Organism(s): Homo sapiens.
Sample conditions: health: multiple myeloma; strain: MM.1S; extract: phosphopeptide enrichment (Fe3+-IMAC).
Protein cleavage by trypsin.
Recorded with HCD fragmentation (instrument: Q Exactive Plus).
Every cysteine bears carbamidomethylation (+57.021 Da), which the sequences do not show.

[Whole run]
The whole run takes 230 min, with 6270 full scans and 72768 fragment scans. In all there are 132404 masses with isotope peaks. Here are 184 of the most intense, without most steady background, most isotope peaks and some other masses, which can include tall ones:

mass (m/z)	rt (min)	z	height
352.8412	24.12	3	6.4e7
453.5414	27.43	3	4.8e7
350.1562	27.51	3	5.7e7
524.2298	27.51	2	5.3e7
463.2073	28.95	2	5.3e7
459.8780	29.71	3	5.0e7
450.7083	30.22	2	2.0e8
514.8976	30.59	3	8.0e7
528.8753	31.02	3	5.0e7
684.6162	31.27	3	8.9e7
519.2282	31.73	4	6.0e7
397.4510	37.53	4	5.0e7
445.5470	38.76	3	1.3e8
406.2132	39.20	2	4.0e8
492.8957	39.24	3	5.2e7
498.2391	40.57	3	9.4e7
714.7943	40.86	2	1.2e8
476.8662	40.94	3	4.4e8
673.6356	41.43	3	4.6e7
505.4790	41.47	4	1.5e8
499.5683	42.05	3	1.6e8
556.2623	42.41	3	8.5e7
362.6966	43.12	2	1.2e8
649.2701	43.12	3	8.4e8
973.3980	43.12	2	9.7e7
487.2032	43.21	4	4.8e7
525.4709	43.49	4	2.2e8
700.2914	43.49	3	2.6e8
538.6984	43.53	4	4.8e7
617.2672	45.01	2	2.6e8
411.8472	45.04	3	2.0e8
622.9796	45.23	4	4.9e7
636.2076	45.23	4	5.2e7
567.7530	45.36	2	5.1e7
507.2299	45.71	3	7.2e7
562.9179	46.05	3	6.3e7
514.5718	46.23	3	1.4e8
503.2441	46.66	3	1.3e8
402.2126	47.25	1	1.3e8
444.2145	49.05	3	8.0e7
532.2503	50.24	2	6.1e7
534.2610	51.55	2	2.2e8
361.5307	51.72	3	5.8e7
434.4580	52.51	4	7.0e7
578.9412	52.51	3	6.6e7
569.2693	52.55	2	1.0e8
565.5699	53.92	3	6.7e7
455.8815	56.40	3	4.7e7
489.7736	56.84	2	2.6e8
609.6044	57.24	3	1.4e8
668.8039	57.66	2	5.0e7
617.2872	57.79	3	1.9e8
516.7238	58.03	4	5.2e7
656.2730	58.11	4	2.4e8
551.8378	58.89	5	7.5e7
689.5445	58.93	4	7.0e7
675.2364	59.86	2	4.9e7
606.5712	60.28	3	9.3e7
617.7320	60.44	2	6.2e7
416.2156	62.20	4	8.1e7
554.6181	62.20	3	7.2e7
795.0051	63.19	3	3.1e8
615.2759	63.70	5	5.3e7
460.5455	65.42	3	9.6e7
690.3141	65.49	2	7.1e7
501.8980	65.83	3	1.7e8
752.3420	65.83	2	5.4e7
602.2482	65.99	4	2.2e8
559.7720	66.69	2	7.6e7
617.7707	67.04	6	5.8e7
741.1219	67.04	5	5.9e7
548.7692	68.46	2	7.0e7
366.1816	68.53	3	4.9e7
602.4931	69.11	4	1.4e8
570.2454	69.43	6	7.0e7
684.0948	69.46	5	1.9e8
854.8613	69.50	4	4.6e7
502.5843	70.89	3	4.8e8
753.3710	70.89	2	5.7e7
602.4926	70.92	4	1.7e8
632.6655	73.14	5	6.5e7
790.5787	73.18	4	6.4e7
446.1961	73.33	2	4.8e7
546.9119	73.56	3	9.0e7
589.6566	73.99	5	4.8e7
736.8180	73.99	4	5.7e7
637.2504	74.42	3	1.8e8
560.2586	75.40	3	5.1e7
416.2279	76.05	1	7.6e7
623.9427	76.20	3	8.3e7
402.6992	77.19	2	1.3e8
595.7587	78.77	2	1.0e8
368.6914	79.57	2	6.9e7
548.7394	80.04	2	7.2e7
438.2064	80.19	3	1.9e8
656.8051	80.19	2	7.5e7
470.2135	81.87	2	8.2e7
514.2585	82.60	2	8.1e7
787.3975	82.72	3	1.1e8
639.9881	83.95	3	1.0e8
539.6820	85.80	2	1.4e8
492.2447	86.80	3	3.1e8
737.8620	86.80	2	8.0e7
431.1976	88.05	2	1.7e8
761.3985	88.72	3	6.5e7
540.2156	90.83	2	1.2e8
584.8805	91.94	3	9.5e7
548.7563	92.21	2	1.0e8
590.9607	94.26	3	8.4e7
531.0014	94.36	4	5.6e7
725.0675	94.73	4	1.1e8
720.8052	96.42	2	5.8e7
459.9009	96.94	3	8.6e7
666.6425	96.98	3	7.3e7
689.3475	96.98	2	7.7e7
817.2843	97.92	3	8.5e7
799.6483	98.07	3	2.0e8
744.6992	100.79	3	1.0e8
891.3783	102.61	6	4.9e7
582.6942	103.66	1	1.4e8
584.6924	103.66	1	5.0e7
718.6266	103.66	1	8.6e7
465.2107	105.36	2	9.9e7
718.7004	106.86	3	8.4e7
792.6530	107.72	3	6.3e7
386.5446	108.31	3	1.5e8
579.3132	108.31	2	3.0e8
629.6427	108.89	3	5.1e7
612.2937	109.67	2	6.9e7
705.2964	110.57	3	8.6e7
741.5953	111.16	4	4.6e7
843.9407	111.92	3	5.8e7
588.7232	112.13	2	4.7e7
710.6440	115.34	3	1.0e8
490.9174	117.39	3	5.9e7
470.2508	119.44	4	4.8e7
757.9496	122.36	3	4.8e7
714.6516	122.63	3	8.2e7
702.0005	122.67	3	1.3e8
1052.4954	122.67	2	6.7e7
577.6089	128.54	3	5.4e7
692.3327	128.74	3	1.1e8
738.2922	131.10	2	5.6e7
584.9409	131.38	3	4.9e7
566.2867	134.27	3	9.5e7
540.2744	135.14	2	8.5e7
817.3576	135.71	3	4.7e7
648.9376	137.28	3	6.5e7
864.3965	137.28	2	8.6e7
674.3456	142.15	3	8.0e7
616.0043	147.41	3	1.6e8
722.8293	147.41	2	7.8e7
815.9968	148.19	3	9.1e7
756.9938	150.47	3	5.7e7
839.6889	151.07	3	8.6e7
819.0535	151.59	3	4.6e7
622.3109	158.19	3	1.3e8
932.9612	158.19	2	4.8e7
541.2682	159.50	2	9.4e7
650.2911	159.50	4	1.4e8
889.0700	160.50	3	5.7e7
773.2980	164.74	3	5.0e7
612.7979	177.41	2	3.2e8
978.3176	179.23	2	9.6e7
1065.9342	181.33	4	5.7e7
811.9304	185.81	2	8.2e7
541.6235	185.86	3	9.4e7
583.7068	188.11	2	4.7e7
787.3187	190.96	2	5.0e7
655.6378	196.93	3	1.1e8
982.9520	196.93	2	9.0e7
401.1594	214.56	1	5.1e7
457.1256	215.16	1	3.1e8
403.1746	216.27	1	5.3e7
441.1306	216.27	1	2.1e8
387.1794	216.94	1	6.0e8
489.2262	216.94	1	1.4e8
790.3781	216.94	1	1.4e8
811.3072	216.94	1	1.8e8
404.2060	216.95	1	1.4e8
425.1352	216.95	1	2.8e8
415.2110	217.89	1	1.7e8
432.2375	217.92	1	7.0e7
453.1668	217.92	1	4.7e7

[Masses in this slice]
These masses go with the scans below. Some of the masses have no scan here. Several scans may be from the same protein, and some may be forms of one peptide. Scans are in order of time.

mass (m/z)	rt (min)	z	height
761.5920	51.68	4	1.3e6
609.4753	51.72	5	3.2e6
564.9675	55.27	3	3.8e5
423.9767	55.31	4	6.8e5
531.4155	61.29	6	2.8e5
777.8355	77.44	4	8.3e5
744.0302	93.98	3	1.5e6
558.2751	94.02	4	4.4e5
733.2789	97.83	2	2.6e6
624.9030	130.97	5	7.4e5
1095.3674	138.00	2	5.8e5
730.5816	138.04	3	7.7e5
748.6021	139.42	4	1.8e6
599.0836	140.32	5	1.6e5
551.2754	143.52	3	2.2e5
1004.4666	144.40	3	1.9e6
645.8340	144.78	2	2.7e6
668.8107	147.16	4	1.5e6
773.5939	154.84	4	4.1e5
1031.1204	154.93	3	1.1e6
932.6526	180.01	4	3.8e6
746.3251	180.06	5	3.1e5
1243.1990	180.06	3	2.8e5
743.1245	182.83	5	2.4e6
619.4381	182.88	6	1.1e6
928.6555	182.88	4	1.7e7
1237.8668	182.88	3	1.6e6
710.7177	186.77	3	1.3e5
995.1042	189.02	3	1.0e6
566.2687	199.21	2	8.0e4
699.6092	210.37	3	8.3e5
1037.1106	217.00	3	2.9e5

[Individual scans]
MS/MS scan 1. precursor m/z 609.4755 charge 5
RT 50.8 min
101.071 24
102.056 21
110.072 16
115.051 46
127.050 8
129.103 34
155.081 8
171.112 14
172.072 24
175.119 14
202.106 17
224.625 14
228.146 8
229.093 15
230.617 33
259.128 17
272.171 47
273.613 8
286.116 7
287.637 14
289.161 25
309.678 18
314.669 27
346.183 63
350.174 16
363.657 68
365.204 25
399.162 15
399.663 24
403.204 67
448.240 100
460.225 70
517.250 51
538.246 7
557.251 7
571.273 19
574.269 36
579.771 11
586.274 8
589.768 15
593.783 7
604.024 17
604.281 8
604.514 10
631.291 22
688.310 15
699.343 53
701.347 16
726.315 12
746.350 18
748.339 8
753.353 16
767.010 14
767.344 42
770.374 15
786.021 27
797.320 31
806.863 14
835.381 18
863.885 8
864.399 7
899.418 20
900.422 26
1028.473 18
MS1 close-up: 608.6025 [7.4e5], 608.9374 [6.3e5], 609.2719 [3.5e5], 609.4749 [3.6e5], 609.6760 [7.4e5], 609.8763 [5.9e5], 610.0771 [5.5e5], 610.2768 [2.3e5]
What it could be:
1. RAHT[Phospho]PTPGIYM[Oxidation]GRPTHSGGGGGGGGGGGGGGGGR	high
Source protein: Transformer-2 protein homolog alpha (TRA2A, Q13595)
Marked peaks:
ion	m/z
y1+	175.119
y3+	289.161
y4+	346.183
y5+	403.204
y5++	202.106
y6+	460.225
y6++	230.617
y7+	517.250
y7++	259.128
y8+	574.269
y8++	287.637
y9+	631.291
y10+	688.310
y28+++	767.344
b2+	228.146
b3+	365.204
b4++	273.613
b23+++	767.010
b24+++	786.021
b4-H3PO4+	448.240
b4-H3PO4++	224.625
b6-H2O+	726.315
b6-H2O++	363.657
int. GG	115.051
int. PG	155.081
int. GI	171.112
int. GGG	172.072
int. GGGG	229.093
imm(H)	110.072

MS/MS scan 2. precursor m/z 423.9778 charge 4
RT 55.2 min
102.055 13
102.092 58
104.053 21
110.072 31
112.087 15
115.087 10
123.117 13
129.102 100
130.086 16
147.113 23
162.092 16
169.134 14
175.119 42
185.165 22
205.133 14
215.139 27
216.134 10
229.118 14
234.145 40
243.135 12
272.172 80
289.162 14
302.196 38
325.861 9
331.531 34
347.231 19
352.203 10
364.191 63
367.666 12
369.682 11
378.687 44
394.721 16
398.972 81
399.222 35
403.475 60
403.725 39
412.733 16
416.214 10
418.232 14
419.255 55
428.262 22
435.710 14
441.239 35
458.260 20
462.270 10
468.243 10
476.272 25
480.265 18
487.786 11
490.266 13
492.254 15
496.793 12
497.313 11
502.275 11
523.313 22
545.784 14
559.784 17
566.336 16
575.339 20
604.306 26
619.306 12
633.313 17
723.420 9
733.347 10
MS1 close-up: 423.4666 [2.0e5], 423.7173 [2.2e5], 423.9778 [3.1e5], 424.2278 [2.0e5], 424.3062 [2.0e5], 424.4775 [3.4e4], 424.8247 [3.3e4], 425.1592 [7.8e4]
What it could be:
1. MKNKPRS[Phospho]PVVELSK	very high
Source protein: Beta-adrenergic receptor kinase 1 (GRK2, P25098)
Marked peaks:
ion	m/z
y1+	147.113
y2+	234.145
y3+	347.231
y4+	476.272
y5+	575.339
b4+	502.275
b9++	559.784
y1-H2O+	129.102
y1-NH3+	130.086
y2-H2O+	216.134
y4-H2O+	458.260
b7-H3PO4++	412.733
imm(E)	102.055
imm(M)	104.053
imm(R-NH3)	112.087

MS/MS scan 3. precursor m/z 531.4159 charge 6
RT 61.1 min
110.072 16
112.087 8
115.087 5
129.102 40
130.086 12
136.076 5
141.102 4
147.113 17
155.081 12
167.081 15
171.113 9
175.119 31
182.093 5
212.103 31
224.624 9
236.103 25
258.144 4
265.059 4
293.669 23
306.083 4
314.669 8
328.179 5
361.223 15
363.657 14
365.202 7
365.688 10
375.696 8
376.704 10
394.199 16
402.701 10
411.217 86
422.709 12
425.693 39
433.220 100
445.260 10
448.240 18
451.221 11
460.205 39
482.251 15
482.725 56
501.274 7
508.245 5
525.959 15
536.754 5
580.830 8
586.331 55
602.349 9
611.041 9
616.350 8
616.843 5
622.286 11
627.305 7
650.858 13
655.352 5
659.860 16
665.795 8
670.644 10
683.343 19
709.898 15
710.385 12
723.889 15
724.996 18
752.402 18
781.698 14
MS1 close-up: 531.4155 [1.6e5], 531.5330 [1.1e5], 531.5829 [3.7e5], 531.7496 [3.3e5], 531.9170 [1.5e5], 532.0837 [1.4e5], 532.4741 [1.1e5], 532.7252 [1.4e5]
What it could be:
1. RAHT[Phospho]PTPGIYMGRPTHSGGGGGGGGGGGGGGGGRR	moderate
2. RAHTPT[Phospho]PGIYMGRPTHSGGGGGGGGGGGGGGGGRR	very low
The site of the modification is ambiguous.
Source protein: Transformer-2 protein homolog alpha (TRA2A, Q13595)
Marked peaks, assuming the first:
ion	m/z
y1+	175.119
y3+++	130.086
y4+	445.260
y9++	365.688
y10++	394.199
y11++	422.709
y12++	451.221
y14++	508.245
y15++	536.754
y18++	622.286
y19++	665.795
y25+++	670.644
y26+++	724.996
y28+++	781.698
b3+	365.202
b4-H3PO4+	448.240
b4-H3PO4++	224.624
b6-H2O++	363.657
imm(H)	110.072
imm(R-NH3)	112.087
imm(Y)	136.076

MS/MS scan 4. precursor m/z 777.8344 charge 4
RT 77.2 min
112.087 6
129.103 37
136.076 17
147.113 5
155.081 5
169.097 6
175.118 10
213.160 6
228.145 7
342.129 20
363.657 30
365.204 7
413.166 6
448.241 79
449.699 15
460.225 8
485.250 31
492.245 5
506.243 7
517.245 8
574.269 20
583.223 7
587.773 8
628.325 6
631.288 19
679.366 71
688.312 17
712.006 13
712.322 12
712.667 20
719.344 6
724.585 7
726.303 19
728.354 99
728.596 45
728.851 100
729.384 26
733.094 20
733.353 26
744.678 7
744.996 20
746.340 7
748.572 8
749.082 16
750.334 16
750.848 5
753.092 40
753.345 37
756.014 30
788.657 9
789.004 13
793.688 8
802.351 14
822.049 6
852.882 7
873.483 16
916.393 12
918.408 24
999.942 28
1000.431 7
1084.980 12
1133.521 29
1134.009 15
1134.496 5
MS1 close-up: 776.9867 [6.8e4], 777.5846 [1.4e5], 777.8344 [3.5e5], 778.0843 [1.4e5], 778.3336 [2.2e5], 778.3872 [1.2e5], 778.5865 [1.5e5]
What it could be:
1. RAHT[Phospho]PTPGIYMGRPTHS[Phospho]GGGGGGGGGGGGGGGGR isolated at M+1	low
2. RAHT[Phospho]PTPGIYMGRPT[Phospho]HSGGGGGGGGGGGGGGGGR isolated at M+1	very low
The site of the modification is ambiguous.
Source protein: Transformer-2 protein homolog alpha (TRA2A, Q13595)
Marked peaks, assuming the first:
ion	m/z
y1+	175.118
y6+	460.225
y7+	517.245
y8+	574.269
y9+	631.288
y10+	688.312
y12+	802.351
y14+	916.393
b2+	228.145
b3+	365.204
b8++	449.699
b9++	506.243
b10++	587.773
y23-H3PO4++	852.882
y24-H3PO4++	918.408
y25-H3PO4++	999.942
y27-H3PO4++	1084.980
y28-H3PO4++	1133.521
b4-H3PO4+	448.241
b6-H2O+	726.303
b6-H2O++	363.657
b13-H2O++	750.848
parent-H3PO4++++	753.092
imm(R-NH3)	112.087
imm(Y)	136.076
parent-H3PO4++++ iso1	753.345

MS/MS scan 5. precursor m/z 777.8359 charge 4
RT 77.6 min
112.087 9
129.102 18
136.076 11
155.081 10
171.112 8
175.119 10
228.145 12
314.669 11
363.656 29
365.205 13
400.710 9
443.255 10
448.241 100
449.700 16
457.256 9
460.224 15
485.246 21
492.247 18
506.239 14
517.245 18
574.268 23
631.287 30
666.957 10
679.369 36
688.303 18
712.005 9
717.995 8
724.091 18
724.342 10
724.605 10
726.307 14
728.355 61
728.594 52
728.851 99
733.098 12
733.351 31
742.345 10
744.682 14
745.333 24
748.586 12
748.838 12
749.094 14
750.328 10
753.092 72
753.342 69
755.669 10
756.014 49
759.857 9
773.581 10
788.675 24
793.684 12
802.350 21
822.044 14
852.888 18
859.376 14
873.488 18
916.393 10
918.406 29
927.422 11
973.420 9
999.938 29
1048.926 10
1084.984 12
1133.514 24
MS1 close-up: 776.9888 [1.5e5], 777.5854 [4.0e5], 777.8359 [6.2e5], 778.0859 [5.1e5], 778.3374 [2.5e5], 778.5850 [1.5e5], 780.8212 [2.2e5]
What it could be:
1. RAHT[Phospho]PTPGIYMGRPTHS[Phospho]GGGGGGGGGGGGGGGGR isolated at M+1	moderate
2. RAHT[Phospho]PTPGIYMGRPT[Phospho]HSGGGGGGGGGGGGGGGGR isolated at M+1	very low
The site of the modification is ambiguous.
Source protein: Transformer-2 protein homolog alpha (TRA2A, Q13595)
Marked peaks, assuming the first:
ion	m/z
y1+	175.119
y6+	460.224
y7+	517.245
y8+	574.268
y9+	631.287
y10+	688.303
y11+	745.333
y12+	802.350
y13+	859.376
y14+	916.393
y15+	973.420
y25++	1048.926
y28+++	788.675
b2+	228.145
b3+	365.205
b8++	449.700
b9++	506.239
b13++	759.857
b16++	927.422
b21+++	750.328
y23-H3PO4++	852.888
y24-H3PO4++	918.406
y25-H3PO4++	999.938
y27-H3PO4++	1084.984
y28-H3PO4++	1133.514
b4-H3PO4+	448.241
b6-H2O+	726.307
b6-H2O++	363.656
b8-H3PO4++	400.710
b9-H3PO4++	457.256
parent-H3PO4++++	753.092
int. PG	155.081
int. GI	171.112
imm(R-NH3)	112.087
imm(Y)	136.076
parent-H3PO4++++ iso1	753.342

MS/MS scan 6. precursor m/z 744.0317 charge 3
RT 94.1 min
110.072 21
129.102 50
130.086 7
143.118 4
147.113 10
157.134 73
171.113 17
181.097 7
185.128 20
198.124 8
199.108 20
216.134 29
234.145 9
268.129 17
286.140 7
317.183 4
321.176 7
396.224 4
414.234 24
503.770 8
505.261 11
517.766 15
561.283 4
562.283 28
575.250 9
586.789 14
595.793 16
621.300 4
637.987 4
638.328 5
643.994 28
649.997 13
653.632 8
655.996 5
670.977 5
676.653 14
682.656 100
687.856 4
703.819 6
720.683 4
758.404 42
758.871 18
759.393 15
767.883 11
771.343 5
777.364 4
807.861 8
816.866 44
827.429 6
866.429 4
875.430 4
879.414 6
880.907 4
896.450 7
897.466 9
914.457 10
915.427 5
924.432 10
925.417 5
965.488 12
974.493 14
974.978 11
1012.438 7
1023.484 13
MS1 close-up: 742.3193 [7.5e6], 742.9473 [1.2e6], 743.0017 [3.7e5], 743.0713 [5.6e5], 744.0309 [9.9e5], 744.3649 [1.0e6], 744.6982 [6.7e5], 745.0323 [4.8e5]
What it could be:
1. ALPTSKPEGSLHSS[Phospho]PVGPSSSK	high
2. ALPTSKPEGSLHS[Phospho]SPVGPSSSK	very low
The site of the modification is ambiguous.
Source protein: Zinc finger CCCH domain-containing protein 4 (ZC3H4, Q9UPT8)
Marked peaks, assuming the first:
ion	m/z
y1+	147.113
y2+	234.145
y3+	321.176
y5+	505.261
y6+	562.283
y8+	758.404
y10+	1012.438
y11++	575.250
y14++	703.819
y16++	816.866
y17++	880.907
y18++	924.432
y20++	1023.484
y20+++	682.656
b2+	185.128
y1-H2O+	129.102
y1-NH3+	130.086
y2-H2O+	216.134
y9-H3PO4+	827.429
y10-H3PO4+	914.457
y16-H3PO4++	767.883
y16-H2O++	807.861
y18-H2O++	915.427
y20-H3PO4++	974.493
b14-H3PO4++	687.856
a2+	157.134
int. PT-CO	171.113
int. PT-H2O	181.097
int. PT	199.108
int. PTS-H2O	268.129
int. PTS	286.140
int. TSK	317.183
int. PTSK	414.234
int. PEGSLH	621.300
imm(H)	110.072

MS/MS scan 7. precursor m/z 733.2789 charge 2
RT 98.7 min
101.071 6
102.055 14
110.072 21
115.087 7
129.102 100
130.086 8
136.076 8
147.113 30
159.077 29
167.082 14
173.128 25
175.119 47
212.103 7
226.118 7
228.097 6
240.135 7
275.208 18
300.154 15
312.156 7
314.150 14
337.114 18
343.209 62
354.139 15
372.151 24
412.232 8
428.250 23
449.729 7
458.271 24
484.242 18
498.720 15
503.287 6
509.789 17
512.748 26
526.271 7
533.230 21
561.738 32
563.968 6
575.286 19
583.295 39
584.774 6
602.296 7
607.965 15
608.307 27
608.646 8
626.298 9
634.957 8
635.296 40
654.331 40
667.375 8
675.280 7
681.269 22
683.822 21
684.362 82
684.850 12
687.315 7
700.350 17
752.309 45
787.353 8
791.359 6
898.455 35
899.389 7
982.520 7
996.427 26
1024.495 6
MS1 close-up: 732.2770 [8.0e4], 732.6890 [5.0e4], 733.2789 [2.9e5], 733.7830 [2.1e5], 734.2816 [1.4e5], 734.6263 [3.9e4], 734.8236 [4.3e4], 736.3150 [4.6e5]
What it could be:
1. TGSGS[Phospho]PFAGNS[Phospho]PAR	very high
Source protein: Zinc finger CCCH domain-containing protein 4 (ZC3H4, Q9UPT8)
Marked peaks:
ion	m/z
y1+	175.119
y3+	343.209
y6+	681.269
y7+	752.309
y8+	899.389
y9+	996.427
y9++	498.720
b2+	159.077
y4-H3PO4+	412.232
y5-H3PO4+	526.271
y6-H3PO4+	583.295
y7-H3PO4+	654.331
y9-H3PO4+	898.455
y9-H3PO4++	449.729
y10-H3PO4++	533.230
y11-H3PO4++	561.738
b3-H2O+	228.097
b5-H3PO4+	372.151
b8-H3PO4+	687.315

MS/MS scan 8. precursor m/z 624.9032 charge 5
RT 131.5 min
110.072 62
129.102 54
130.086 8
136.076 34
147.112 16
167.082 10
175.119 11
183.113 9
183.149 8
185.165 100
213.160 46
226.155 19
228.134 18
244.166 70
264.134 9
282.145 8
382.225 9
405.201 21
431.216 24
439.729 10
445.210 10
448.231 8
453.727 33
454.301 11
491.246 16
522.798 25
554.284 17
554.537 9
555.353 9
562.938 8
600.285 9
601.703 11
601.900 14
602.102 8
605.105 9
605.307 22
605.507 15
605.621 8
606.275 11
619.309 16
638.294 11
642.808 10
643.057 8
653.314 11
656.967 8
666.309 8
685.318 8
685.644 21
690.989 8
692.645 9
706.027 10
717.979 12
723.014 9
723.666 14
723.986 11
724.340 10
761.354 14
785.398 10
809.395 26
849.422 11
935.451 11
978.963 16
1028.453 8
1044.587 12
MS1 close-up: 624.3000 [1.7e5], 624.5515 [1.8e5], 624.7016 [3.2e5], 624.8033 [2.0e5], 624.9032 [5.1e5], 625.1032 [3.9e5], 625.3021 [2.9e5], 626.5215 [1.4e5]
What it could be:
1. KYREYS[Phospho]PPYAPSHQQYPPSHATPLPK isolated at M+1	high
Source protein: Zinc finger CCCH domain-containing protein 4 (ZC3H4, Q9UPT8)
Marked peaks:
ion	m/z
y1+	147.112
y2+	244.166
y4+	454.301
y5+	555.353
y7++	382.225
y10+	1044.587
y10++	522.798
y17+++	619.309
y19+++	706.027
b15+++	638.294
b16+++	692.645
y1-H2O+	129.102
y1-NH3+	130.086
y2-H2O+	226.155
b6-H3PO4+	809.395
b6-H3PO4++	405.201
b7-H3PO4++	453.727
parent-H3PO4^5	605.105
int. PPS-H2O	264.134
int. PPS	282.145
int. YPPS	445.210
imm(H)	110.072
imm(Y)	136.076
parent-H3PO4^5 iso1	605.307
parent-H3PO4^5 iso2	605.507

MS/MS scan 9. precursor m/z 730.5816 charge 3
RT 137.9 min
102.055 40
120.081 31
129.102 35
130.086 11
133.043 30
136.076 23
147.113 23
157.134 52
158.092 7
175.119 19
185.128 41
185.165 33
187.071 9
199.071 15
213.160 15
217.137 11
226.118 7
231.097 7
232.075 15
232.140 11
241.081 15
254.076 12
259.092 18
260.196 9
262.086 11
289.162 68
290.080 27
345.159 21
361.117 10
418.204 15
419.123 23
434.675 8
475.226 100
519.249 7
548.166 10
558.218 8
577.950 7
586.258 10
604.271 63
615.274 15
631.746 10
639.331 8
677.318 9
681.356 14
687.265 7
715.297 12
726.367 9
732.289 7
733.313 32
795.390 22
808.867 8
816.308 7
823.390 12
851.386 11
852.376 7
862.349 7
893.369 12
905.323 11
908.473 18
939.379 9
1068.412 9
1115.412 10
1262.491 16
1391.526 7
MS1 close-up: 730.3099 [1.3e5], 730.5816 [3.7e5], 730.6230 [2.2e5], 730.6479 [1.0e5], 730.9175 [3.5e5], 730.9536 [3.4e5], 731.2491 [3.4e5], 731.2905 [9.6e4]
What it could be:
1. IACEEEFS[Phospho]DS[Phospho]EEEGEGGR	very high
Source protein: Histone deacetylase 1 (HDAC1, Q13547)
Marked peaks:
ion	m/z
y1+	175.119
y2+	232.140
y3+	289.162
y4+	418.204
y5+	475.226
y6+	604.271
y7+	733.313
y8+	862.349
b2+	185.128
b3+	345.159
b6+	732.289
y1-NH3+	158.092
y6-H2O+	586.258
y7-H2O+	715.297
a2+	157.134
int. EG	187.071
int. EE-CO	231.097
int. AC	232.075
int. EE-H2O	241.081
int. EE	259.092
int. CE-CO	262.086
int. CE	290.080
int. ACE	361.117
int. CEE	419.123
int. CEEE	548.166
imm(E)	102.055
imm(F)	120.081
imm(C(cam))	133.043

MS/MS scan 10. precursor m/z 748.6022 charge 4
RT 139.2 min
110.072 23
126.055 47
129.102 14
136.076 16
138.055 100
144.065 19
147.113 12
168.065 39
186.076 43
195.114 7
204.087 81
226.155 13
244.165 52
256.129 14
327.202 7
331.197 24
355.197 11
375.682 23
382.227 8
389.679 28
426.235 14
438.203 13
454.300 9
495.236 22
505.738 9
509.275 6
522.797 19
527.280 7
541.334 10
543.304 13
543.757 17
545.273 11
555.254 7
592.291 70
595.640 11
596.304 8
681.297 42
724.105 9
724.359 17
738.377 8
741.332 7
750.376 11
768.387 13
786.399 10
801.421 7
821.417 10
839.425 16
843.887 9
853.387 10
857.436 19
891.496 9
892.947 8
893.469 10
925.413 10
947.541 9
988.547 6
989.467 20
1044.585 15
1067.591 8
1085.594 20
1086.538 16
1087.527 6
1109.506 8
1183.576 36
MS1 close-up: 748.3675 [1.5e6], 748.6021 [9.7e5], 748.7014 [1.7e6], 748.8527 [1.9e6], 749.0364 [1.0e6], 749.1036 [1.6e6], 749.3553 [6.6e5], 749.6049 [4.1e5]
What it could be:
1. YREYS[Phospho]PPYAPSHQQYPPSHATPLPK	high
Source protein: Zinc finger CCCH domain-containing protein 4 (ZC3H4, Q9UPT8)
Marked peaks:
ion	m/z
y1+	147.113
y2+	244.165
y4+	454.300
y7++	382.227
y9+	947.541
y10+	1044.585
y10++	522.797
y16+++	595.640
y20+++	738.377
y1-H2O+	129.102
y2-H2O+	226.155
b5-H3PO4+	681.297
b6-H3PO4++	389.679
b7-H3PO4++	438.203
b9-H3PO4+	1109.506
b9-H3PO4++	555.254
b14-H3PO4++	843.887
b15-H3PO4++	925.413
parent-H3PO4++++	724.105
int. APS	256.129
int. PSHQQY	741.332
imm(H)	110.072
imm(Y)	136.076
parent-H3PO4++++ iso1	724.359

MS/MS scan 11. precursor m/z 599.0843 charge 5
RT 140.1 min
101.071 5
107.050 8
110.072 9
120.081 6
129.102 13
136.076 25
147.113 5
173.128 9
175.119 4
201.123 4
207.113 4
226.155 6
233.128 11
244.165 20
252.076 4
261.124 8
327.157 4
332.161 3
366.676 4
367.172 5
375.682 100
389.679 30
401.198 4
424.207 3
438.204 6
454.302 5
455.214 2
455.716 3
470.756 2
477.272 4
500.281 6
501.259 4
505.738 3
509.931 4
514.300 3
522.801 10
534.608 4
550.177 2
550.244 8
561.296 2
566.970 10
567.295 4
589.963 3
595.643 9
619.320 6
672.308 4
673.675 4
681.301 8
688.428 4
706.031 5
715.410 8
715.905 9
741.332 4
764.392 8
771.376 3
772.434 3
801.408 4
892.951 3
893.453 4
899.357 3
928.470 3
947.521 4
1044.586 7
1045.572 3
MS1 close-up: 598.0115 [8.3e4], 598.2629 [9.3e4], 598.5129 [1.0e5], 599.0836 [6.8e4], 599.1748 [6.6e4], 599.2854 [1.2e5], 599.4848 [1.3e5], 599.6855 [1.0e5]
The same neutral mass as scan 10, at another charge. Shared peaks include scan 10's y1+, y2+, y4+, y9+, y10+, y10++ and y16+++.
What it could be:
1. YREYS[Phospho]PPYAPSHQQYPPSHATPLPK	high
Source protein: Zinc finger CCCH domain-containing protein 4 (ZC3H4, Q9UPT8)
Marked peaks:
ion	m/z
y1+	147.113
y2+	244.165
y4+	454.302
y9+	947.521
y10+	1044.586
y10++	522.801
y16++	892.951
y16+++	595.643
y17++	928.470
y17+++	619.320
y18+++	673.675
y19+++	706.031
y1-H2O+	129.102
y2-H2O+	226.155
b5-H3PO4+	681.301
b6-H3PO4++	389.679
b7-H3PO4++	438.204
int. PYA	332.161
int. PSHQQY	741.332
imm(Q)	101.071
imm(H)	110.072
imm(Y)	136.076
y16++ iso1	893.453

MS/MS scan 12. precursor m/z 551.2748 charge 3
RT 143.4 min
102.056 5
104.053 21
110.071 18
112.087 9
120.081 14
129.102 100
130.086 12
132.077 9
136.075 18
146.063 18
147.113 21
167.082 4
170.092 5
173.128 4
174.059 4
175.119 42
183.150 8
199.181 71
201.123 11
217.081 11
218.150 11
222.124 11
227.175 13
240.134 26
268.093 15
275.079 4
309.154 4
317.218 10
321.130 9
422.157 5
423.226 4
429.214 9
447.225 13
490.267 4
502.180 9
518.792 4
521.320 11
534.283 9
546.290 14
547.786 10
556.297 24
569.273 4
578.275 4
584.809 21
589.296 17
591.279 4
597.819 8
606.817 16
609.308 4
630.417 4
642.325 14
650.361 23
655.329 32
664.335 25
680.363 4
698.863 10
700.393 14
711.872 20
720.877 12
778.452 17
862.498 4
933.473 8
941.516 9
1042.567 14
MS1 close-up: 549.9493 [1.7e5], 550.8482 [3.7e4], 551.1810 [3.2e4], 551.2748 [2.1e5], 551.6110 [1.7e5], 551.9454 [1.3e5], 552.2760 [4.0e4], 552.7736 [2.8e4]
What it could be:
1. LLDTS[Phospho]TYKEAFRK	high
Source protein: Phosphomevalonate kinase (PMVK, Q15126)
Marked peaks:
ion	m/z
y1+	147.113
y4+	521.320
y5+	650.361
y6+	778.452
y7+	941.516
y8+	1042.567
b2+	227.175
y1-H2O+	129.102
y1-NH3+	130.086
y9-H3PO4++	556.297
y10-H3PO4++	606.817
y11-H3PO4++	664.335
y12-H3PO4++	720.877
a2+	199.181
imm(E)	102.056
imm(R-NH3)	112.087
imm(F)	120.081
imm(Y)	136.075

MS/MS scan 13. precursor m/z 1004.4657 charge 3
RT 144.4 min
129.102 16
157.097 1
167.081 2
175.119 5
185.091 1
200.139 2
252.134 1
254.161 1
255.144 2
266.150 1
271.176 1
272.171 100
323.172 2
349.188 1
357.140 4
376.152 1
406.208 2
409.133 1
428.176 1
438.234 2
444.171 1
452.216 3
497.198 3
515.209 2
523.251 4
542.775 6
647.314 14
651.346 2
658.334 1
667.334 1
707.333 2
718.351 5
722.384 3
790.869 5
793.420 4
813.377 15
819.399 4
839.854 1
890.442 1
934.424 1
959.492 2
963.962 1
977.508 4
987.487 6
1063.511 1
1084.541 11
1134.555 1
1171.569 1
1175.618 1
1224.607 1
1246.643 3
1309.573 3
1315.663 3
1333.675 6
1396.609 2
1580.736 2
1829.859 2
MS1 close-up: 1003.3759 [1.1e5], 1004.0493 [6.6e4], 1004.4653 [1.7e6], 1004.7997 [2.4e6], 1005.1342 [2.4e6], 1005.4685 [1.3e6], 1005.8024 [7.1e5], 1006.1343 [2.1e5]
What it could be:
1. AAKPGPAEAPSPTASPSGDAS[Phospho]PPATAPYDPR	low
2. AAKPGPAEAPSPTASPS[Phospho]GDASPPATAPYDPR	low
The site of the modification is ambiguous.
Source protein: Zinc finger CCCH domain-containing protein 4 (ZC3H4, Q9UPT8)
Marked peaks, assuming the first:
ion	m/z
y1+	175.119
y2+	272.171
y5+	647.314
y6+	718.351
y7+	819.399
y8+	890.442
y9+	987.487
y10+	1084.541
y10++	542.775
y16++	839.854
b3+	271.176
b8+	722.384
b9+	793.420
b11+	977.508
b14+	1246.643
b15+	1333.675
b15++	667.334
y2-H2O+	254.161
y2-NH3+	255.144
y12-H3PO4+	1224.607
y16-H3PO4+	1580.736
y16-H3PO4++	790.869
b11-H2O+	959.492
b15-H2O+	1315.663
b15-H2O++	658.334
b21-H3PO4+	1829.859
b22-H3PO4++	963.962
int. PS-CO	157.097
int. PS-H2O	167.081
int. PS	185.091
int. AK	200.139
int. PGP	252.134
int. PPA	266.150
int. PGPA	323.172
int. PSGD	357.140
int. PYD	376.152
int. PSGDA	428.176
int. PPATA	438.234
int. PGPAE	452.216
int. PGPAEA	523.251

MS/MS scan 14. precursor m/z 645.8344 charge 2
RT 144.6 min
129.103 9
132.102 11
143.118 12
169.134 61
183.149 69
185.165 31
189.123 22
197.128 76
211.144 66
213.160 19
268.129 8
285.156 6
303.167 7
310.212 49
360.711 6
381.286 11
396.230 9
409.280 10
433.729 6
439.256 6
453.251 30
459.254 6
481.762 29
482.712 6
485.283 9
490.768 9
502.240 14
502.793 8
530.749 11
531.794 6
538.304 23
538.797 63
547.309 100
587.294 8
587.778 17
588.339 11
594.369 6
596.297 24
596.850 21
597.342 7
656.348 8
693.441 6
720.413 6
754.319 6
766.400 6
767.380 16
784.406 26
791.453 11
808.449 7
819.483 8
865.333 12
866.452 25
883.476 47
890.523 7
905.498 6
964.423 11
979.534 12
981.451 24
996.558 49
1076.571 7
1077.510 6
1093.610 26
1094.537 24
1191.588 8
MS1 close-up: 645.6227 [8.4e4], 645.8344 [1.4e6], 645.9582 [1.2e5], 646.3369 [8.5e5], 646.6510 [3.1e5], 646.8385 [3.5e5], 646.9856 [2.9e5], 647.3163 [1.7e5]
What it could be:
1. VPLVQRGS[Phospho]ANGL	very high
Source protein: Beta-adrenergic receptor kinase 1 (GRK2, P25098)
Marked peaks:
ion	m/z
y1+	132.102
y2+	189.123
y3+	303.167
y7+	754.319
y9+	981.451
y10+	1094.537
y11+	1191.588
y11++	596.297
b2+	197.128
b3+	310.212
b4+	409.280
b6+	693.441
y3-H2O+	285.156
y7-H3PO4+	656.348
y8-H3PO4+	784.406
y9-H3PO4+	883.476
y9-NH3+	964.423
y9-NH3++	482.712
y10-H3PO4+	996.558
y10-NH3+	1077.510
y11-H3PO4+	1093.610
y11-H3PO4++	547.309
y11-H2O++	587.294
b8-H3PO4+	819.483
b9-H3PO4+	890.523
a2+	169.134
a4+	381.286
int. PL-CO	183.149
int. LV-CO	185.165
int. PL	211.144
int. LV	213.160
int. PLVQR	594.369

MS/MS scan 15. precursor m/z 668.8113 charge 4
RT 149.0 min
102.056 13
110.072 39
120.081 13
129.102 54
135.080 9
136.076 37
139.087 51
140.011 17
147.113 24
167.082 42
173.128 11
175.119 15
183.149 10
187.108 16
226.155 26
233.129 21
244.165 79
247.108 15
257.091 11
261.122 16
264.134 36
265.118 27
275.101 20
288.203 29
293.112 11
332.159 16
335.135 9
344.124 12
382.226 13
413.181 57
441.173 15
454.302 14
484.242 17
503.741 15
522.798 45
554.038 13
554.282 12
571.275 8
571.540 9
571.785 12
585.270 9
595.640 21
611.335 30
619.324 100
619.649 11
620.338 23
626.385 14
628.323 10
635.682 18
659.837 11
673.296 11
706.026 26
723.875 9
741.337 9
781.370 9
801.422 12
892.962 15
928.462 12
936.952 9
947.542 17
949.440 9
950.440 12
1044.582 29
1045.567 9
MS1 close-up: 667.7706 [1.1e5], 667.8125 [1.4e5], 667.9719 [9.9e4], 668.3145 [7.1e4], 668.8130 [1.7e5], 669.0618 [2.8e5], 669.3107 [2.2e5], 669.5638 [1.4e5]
Relative to scan 10, this peptide measures about 319.16 Da lighter. The peaks in common include scan 10's y1+, y2+, y4+, y7++, y9+, y10+, y10++ and y16+++.
What it could be:
1. EYS[Phospho]PPYAPSHQQYPPSHATPLPK	low
2. EYSPPY[Phospho]APSHQQYPPSHATPLPK	low
The site of the modification is ambiguous.
Source protein: Zinc finger CCCH domain-containing protein 4 (ZC3H4, Q9UPT8)
Marked peaks, assuming the first:
ion	m/z
y1+	147.113
y2+	244.165
y4+	454.302
y6+	626.385
y7++	382.226
y9+	947.542
y10+	1044.582
y10++	522.798
y16++	892.962
y16+++	595.640
y17+++	619.324
y19+++	706.026
b2+	293.112
y1-H2O+	129.102
y2-H2O+	226.155
y12-NH3++	659.837
y13-NH3++	723.875
b2-H2O+	275.101
a1+	102.056
a2+	265.118
int. PY-CO	233.129
int. PY	261.122
int. PYA	332.159
imm(H)	110.072
imm(Y)	136.076

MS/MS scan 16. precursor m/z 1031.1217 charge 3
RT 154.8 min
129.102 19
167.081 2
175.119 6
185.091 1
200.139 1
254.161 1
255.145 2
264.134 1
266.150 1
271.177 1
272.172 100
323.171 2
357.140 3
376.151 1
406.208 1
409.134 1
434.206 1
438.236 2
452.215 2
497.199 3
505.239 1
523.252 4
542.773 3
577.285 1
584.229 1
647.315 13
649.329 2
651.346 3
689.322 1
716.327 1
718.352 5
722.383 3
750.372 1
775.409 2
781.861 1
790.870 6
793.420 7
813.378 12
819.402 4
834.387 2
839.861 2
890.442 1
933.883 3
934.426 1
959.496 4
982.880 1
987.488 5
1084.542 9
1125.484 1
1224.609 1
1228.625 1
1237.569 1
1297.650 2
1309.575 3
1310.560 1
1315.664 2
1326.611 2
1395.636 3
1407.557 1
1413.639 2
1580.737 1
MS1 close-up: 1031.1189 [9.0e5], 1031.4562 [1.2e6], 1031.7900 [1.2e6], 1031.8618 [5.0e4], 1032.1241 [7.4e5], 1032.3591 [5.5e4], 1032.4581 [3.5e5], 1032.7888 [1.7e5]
What it could be:
1. AAKPGPAEAPS[Phospho]PTASPSGDAS[Phospho]PPATAPYDPR	high
Source protein: Zinc finger CCCH domain-containing protein 4 (ZC3H4, Q9UPT8)
Marked peaks:
ion	m/z
y1+	175.119
y2+	272.172
y5+	647.315
y6+	718.352
y7+	819.402
y8+	890.442
y9+	987.488
y10+	1084.542
y10++	542.773
y16++	839.861
b3+	271.177
b8+	722.383
b9+	793.420
b14+	1326.611
b15+	1413.639
y2-H2O+	254.161
y2-NH3+	255.145
y11-H3PO4++	577.285
y12-H3PO4+	1224.609
y16-H3PO4+	1580.737
y16-H3PO4++	790.870
y17-H3PO4++	834.387
b9-H2O+	775.409
b11-H3PO4+	959.496
b13-H2O+	1237.569
b14-H3PO4+	1228.625
b14-NH3+	1309.575
b15-H3PO4+	1315.664
b15-H2O+	1395.636
b17-H3PO4++	750.372
int. SP-H2O	167.081
int. SP	185.091
int. AK	200.139
int. PPA	266.150
int. PGPA	323.171
int. PSGD	357.140
int. PYD	376.151
int. PPATA	438.236
int. PGPAE	452.215
int. PGPAEA	523.252

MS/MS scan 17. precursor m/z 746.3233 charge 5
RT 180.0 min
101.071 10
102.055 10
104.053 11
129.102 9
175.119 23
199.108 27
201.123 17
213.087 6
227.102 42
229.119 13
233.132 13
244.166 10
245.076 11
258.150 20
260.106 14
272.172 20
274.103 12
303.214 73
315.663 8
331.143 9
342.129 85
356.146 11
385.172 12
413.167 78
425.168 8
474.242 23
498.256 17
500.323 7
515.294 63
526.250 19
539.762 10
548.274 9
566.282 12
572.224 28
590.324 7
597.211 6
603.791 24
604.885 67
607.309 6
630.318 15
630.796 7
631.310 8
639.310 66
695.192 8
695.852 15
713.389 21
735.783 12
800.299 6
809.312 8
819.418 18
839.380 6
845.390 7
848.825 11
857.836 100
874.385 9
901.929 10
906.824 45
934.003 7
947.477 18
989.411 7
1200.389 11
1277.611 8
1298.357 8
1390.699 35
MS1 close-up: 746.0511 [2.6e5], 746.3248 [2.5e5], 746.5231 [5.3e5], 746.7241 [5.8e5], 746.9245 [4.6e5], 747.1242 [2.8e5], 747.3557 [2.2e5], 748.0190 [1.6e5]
What it could be:
1. M[Oxidation]LPHAPGVQMQAIPEDAIPEES[Phospho]GDEDEDDPDKR	very high
Source protein: Histone deacetylase 1 (HDAC1, Q13547)
Marked peaks:
ion	m/z
y1+	175.119
y2+	303.214
y4+	515.294
y4++	258.150
y5+	630.318
y5++	315.663
y7+	874.385
y8+	989.411
y15++	906.824
y15+++	604.885
b8+	819.418
b9+	947.477
b9++	474.242
b10++	539.762
b11++	603.791
b12+	1277.611
b12++	639.310
b13+	1390.699
b13++	695.852
b17++	901.929
y14-H3PO4++	809.312
y15-H3PO4++	857.836
b12-NH3++	630.796
a2+	233.132
int. PE-CO	199.108
int. DP	213.087
int. PE	227.102
int. ED	245.076
int. QM	260.106
int. MQA	331.143
int. PED	342.129
int. PEE	356.146
int. PEDA	413.167
int. PEDAI	526.250
int. PEES[Phospho]GD	695.192
imm(Q)	101.071
imm(E)	102.055
imm(M)	104.053

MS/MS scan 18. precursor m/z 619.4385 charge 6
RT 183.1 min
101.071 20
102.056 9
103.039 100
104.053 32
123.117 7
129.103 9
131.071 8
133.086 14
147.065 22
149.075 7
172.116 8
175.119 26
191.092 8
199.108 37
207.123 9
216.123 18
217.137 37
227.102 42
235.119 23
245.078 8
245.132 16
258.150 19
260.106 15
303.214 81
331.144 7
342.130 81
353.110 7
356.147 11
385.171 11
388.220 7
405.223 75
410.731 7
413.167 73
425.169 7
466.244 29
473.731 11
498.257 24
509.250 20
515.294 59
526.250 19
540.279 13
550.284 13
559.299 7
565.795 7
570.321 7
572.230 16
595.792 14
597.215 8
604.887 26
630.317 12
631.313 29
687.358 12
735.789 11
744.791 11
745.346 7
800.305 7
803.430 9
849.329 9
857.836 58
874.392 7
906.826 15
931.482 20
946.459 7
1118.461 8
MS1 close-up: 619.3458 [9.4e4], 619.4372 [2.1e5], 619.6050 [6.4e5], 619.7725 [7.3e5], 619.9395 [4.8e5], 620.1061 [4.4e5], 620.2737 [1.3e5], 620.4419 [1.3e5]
Against scan 17, this peptide measures about 15.99 Da lighter. The peaks in common include that scan's y1+, y2+, y4+, y4++, y5+, y7+, y15++ and y15+++. Shifted by that mass, divided by the ion's charge: scan 17's b8+ to 803.430, b9+ to 931.482, b9++ to 466.244, b11++ to 595.792, b12++ to 631.313.
What it could be:
1. MLPHAPGVQMQAIPEDAIPEES[Phospho]GDEDEDDPDKR	high
Source protein: Histone deacetylase 1 (HDAC1, Q13547)
Marked peaks:
ion	m/z
y1+	175.119
y2+	303.214
y4+	515.294
y4++	258.150
y5+	630.317
y6+	745.346
y7+	874.392
y9+	1118.461
y15++	906.826
y15+++	604.887
b2+	245.132
b5+	550.284
b8+	803.430
b9+	931.482
b9++	466.244
b11++	595.792
b12++	631.313
y13-H3PO4++	744.791
y15-H3PO4++	857.836
a2+	217.137
int. MQA	331.144
int. PED	342.130
int. PEE	356.147
int. PEDA	413.167
int. PEDAI	526.250
int. PHAPGV	559.299
imm(Q)	101.071
imm(E)	102.056
imm(M)	104.053

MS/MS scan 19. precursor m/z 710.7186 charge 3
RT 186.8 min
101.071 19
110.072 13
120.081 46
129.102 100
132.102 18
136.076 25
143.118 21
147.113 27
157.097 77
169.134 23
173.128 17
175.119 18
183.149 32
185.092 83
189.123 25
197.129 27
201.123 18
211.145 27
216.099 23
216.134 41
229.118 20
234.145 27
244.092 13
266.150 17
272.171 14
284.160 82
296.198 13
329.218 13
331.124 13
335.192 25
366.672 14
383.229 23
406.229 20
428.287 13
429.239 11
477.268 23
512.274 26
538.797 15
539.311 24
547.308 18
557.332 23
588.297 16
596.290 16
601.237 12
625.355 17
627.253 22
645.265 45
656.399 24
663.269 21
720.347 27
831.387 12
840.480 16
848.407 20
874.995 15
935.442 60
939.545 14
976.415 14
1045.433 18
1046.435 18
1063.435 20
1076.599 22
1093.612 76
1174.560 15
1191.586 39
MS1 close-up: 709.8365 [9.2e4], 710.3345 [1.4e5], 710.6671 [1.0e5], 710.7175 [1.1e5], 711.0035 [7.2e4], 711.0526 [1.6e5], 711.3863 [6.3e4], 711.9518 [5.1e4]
Relative to scan 14, the neutral mass is about 839.48 Da heavier. The peaks in common include that scan's y1+, y2+, y11+ and y11++.
What it could be:
1. SPVVELSKVPLVQRGS[Phospho]ANGL	high
Source protein: Beta-adrenergic receptor kinase 1 (GRK2, P25098)
Marked peaks:
ion	m/z
y1+	132.102
y2+	189.123
y11+	1191.586
y11++	596.290
b2+	185.092
b3+	284.160
b4+	383.229
b5+	512.274
b6+	625.355
b8+	840.480
b9+	939.545
y11-H3PO4+	1093.612
y11-NH3+	1174.560
y11-H3PO4++	547.308
y17-H3PO4++	874.995
b3-H2O+	266.150
a2+	157.097
int. PVV	296.198
int. LSK	329.218
int. LSKV	428.287
imm(Q)	101.071

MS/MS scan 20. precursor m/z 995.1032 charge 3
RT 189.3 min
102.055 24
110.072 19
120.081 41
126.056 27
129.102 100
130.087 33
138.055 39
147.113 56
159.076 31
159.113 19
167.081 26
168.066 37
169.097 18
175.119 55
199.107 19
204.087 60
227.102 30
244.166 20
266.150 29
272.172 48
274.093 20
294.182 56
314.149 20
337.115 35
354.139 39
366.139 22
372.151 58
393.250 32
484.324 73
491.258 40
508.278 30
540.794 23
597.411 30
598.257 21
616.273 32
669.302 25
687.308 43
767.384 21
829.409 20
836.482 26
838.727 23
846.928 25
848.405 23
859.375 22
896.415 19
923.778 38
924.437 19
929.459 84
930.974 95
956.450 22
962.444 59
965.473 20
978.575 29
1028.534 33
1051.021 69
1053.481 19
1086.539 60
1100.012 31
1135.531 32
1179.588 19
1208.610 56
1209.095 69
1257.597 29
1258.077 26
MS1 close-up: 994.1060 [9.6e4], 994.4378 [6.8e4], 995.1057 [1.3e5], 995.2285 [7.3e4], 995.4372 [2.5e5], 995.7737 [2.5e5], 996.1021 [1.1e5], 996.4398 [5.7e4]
What it could be:
1. TGSGS[Phospho]PFAGNS[Phospho]PAREGEQDAASLKDVFK	moderate
2. TGS[Phospho]GSPFAGNS[Phospho]PAREGEQDAASLKDVFK	very low
The site of the modification is ambiguous.
Source protein: Zinc finger CCCH domain-containing protein 4 (ZC3H4, Q9UPT8)
Marked peaks, assuming the first:
ion	m/z
y1+	147.113
y2+	294.182
y3+	393.250
y4+	508.278
y7+	836.482
y9+	978.575
y15++	846.928
y17++	930.974
y20++	1100.012
y21++	1135.531
y23++	1257.597
b2+	159.076
y1-H2O+	129.102
y1-NH3+	130.087
y4-NH3+	491.258
y18-H3PO4++	965.473
y20-H3PO4++	1051.021
y21-H3PO4++	1086.539
y23-H3PO4++	1208.610
b5-H3PO4+	372.151
b7-H3PO4+	616.273
b8-H3PO4+	687.308
parent-H3PO4+++	962.444
int. PA	169.097
imm(E)	102.055
imm(F)	120.081

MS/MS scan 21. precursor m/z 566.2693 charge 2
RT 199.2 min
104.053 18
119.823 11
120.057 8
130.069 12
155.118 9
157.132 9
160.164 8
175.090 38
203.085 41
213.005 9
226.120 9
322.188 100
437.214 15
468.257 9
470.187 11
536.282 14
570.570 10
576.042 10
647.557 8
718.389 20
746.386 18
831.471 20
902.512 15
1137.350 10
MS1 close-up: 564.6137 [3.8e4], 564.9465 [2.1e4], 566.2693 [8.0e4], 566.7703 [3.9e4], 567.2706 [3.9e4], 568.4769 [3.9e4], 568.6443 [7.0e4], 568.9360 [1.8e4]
What it could be:
1. MALS[Phospho]IVDFR	very high
Source protein: Endonuclease/exonuclease/phosphatase family domain-containing protein 1 (EEPD1, Q7L9B9)
Marked peaks:
ion	m/z
y2+	322.188
y3+	437.214
y4+	536.282
b2+	203.085
y6-H3PO4+	718.389
y7-H3PO4+	831.471
y8-H3PO4+	902.512
a2+	175.090
imm(M)	104.053

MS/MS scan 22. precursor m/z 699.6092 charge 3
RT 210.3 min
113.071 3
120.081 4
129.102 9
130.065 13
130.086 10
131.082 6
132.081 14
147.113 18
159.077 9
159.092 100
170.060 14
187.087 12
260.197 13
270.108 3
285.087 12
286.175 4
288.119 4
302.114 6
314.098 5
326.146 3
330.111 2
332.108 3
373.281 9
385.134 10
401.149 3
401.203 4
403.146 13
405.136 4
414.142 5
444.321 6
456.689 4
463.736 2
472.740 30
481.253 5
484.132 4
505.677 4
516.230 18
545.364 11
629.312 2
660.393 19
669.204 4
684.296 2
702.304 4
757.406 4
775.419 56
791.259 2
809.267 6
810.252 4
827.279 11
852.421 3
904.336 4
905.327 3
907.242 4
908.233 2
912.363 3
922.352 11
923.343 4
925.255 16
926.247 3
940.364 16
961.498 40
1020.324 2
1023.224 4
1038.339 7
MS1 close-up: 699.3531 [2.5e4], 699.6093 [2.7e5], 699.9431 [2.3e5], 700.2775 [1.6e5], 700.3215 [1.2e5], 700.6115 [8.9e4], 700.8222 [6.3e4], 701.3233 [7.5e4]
What it could be:
1. GTGQS[Phospho]DDS[Phospho]DIWDDTALIK	moderate
2. GT[Phospho]GQSDDS[Phospho]DIWDDTALIK	very low
3. GT[Phospho]GQS[Phospho]DDSDIWDDTALIK	very low
The site of the modification is ambiguous.
Source protein: Survival motor neuron protein (SMN1, Q16637)
Marked peaks, assuming the first:
ion	m/z
y1+	147.113
y2+	260.197
y3+	373.281
y4+	444.321
y5+	545.364
y6+	660.393
y7+	775.419
y8+	961.498
y8++	481.253
b2+	159.077
y1-H2O+	129.102
y1-NH3+	130.086
y7-H2O+	757.406
y8-NH3++	472.740
b4-H2O+	326.146
b9-H3PO4+	925.255
b10-H3PO4+	1038.339
a2+	131.082
int. DTA-H2O	270.108
int. TAL	286.175
int. DTA	288.119
int. WD	302.114
int. DDT-H2O	314.098
int. DDT	332.108
int. DTAL	401.203
int. DDTA	403.146
imm(W)	159.092

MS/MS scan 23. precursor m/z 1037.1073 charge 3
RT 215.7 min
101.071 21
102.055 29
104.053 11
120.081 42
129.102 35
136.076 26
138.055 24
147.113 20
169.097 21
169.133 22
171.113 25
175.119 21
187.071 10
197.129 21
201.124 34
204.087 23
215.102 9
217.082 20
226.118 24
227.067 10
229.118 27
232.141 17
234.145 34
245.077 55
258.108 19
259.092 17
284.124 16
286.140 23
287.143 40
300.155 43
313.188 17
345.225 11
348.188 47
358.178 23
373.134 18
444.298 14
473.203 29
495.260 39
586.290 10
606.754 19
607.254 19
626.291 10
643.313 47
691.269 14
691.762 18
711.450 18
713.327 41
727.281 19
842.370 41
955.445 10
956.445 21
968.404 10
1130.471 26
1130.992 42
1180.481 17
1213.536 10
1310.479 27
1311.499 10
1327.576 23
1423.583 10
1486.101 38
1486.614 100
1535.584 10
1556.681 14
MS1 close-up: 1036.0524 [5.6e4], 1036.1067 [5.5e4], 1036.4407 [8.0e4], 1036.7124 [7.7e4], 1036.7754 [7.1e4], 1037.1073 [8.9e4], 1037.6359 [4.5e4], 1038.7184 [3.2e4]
What it could be:
1. ALDGPEQMELEEGKAGS[Phospho]GLRQY[Phospho]Y[Phospho]LSK	very low
2. ALDGPEQMELEEGKAGS[Phospho]GLRQYY[Phospho]LS[Phospho]K	very low
3. ALDGPEQMELEEGKAGS[Phospho]GLRQY[Phospho]YLS[Phospho]K	very low
4. ALDGPEQMELEEGKAGSGLRQY[Phospho]Y[Phospho]LS[Phospho]K	very low
The site of the modification is ambiguous.
Source protein: 26S proteasome regulatory subunit 8 (PSMC5, P62195), if the peptide is right
Marked peaks, assuming the first:
ion	m/z
y1+	147.113
y2+	234.145
b3+	300.155
b8+	842.370
b11+	1213.536
y1-H2O+	129.102
y8-NH3++	607.254
imm(Q)	101.071
imm(E)	102.055
imm(M)	104.053
imm(Y)	136.076

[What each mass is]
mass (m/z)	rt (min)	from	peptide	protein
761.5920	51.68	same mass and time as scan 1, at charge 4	RAHT[Phospho]PTPGIYM[Oxidation]GRPTHSGGGGGGGGGGGGGGGGR	TRA2A
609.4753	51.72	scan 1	RAHT[Phospho]PTPGIYM[Oxidation]GRPTHSGGGGGGGGGGGGGGGGR	TRA2A
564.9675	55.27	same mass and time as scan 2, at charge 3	MKNKPRS[Phospho]PVVELSK	GRK2
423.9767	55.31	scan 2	MKNKPRS[Phospho]PVVELSK	GRK2
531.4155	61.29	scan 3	RAHT[Phospho]PTPGIYMGRPTHSGGGGGGGGGGGGGGGGRR (site uncertain)	TRA2A
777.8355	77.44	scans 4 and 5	RAHT[Phospho]PTPGIYMGRPTHS[Phospho]GGGGGGGGGGGGGGGGR isolated at M+1 (site uncertain)	TRA2A
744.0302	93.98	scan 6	ALPTSKPEGSLHSS[Phospho]PVGPSSSK (site uncertain)	ZC3H4
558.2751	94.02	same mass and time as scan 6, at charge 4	ALPTSKPEGSLHSS[Phospho]PVGPSSSK (site uncertain)	ZC3H4
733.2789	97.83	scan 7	TGSGS[Phospho]PFAGNS[Phospho]PAR	ZC3H4
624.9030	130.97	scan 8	KYREYS[Phospho]PPYAPSHQQYPPSHATPLPK isolated at M+1	ZC3H4
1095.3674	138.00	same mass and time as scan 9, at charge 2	IACEEEFS[Phospho]DS[Phospho]EEEGEGGR	HDAC1
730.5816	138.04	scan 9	IACEEEFS[Phospho]DS[Phospho]EEEGEGGR	HDAC1
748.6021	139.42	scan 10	YREYS[Phospho]PPYAPSHQQYPPSHATPLPK	ZC3H4
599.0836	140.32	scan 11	YREYS[Phospho]PPYAPSHQQYPPSHATPLPK	ZC3H4
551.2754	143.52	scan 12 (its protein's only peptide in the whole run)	LLDTS[Phospho]TYKEAFRK	PMVK (rests on one peptide)
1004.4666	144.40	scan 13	AAKPGPAEAPSPTASPSGDAS[Phospho]PPATAPYDPR (site uncertain)	ZC3H4
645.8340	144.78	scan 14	VPLVQRGS[Phospho]ANGL	GRK2
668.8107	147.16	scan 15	EYS[Phospho]PPYAPSHQQYPPSHATPLPK (site uncertain)	ZC3H4
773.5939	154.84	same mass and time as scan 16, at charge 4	AAKPGPAEAPS[Phospho]PTASPSGDAS[Phospho]PPATAPYDPR	ZC3H4
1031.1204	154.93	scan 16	AAKPGPAEAPS[Phospho]PTASPSGDAS[Phospho]PPATAPYDPR	ZC3H4
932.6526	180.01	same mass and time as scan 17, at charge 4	M[Oxidation]LPHAPGVQMQAIPEDAIPEES[Phospho]GDEDEDDPDKR	HDAC1
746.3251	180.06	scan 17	M[Oxidation]LPHAPGVQMQAIPEDAIPEES[Phospho]GDEDEDDPDKR	HDAC1
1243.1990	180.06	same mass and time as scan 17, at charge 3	M[Oxidation]LPHAPGVQMQAIPEDAIPEES[Phospho]GDEDEDDPDKR	HDAC1
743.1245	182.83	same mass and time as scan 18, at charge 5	MLPHAPGVQMQAIPEDAIPEES[Phospho]GDEDEDDPDKR	HDAC1
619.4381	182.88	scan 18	MLPHAPGVQMQAIPEDAIPEES[Phospho]GDEDEDDPDKR	HDAC1
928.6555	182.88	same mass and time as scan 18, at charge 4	MLPHAPGVQMQAIPEDAIPEES[Phospho]GDEDEDDPDKR	HDAC1
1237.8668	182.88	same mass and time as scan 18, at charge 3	MLPHAPGVQMQAIPEDAIPEES[Phospho]GDEDEDDPDKR	HDAC1
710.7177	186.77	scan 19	SPVVELSKVPLVQRGS[Phospho]ANGL	GRK2
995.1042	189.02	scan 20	TGSGS[Phospho]PFAGNS[Phospho]PAREGEQDAASLKDVFK (site uncertain)	ZC3H4
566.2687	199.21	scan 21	MALS[Phospho]IVDFR	EEPD1
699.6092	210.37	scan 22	GTGQS[Phospho]DDS[Phospho]DIWDDTALIK (site uncertain)	SMN1
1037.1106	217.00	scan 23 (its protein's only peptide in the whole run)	ALDGPEQMELEEGKAGS[Phospho]GLRQY[Phospho]Y[Phospho]LSK (only a guess)	PSMC5, if the peptide is right (rests on one peptide)

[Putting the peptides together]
- Scans 1, 3, 4 and 5: 2 peptides of Transformer-2 protein homolog alpha (TRA2A, Q13595). These scans cover residues 199-233 of its 282 residues.
- Scans 2, 14 and 19: 3 peptides of Beta-adrenergic receptor kinase 1 (GRK2, P25098). These scans cover residues 664-689 of its 689 residues.
- Scans 6, 7, 8, 10, 11, 13, 15, 16 and 20: 7 peptides of Zinc finger CCCH domain-containing protein 4 (ZC3H4, Q9UPT8). These scans cover residues 154-179, 895-916, 1094-1124 and 1265-1292 of its 1303 residues.
- Scans 9, 17 and 18: 2 peptides of Histone deacetylase 1 (HDAC1, Q13547). These scans cover residues 372-404 and 414-431 of its 482 residues.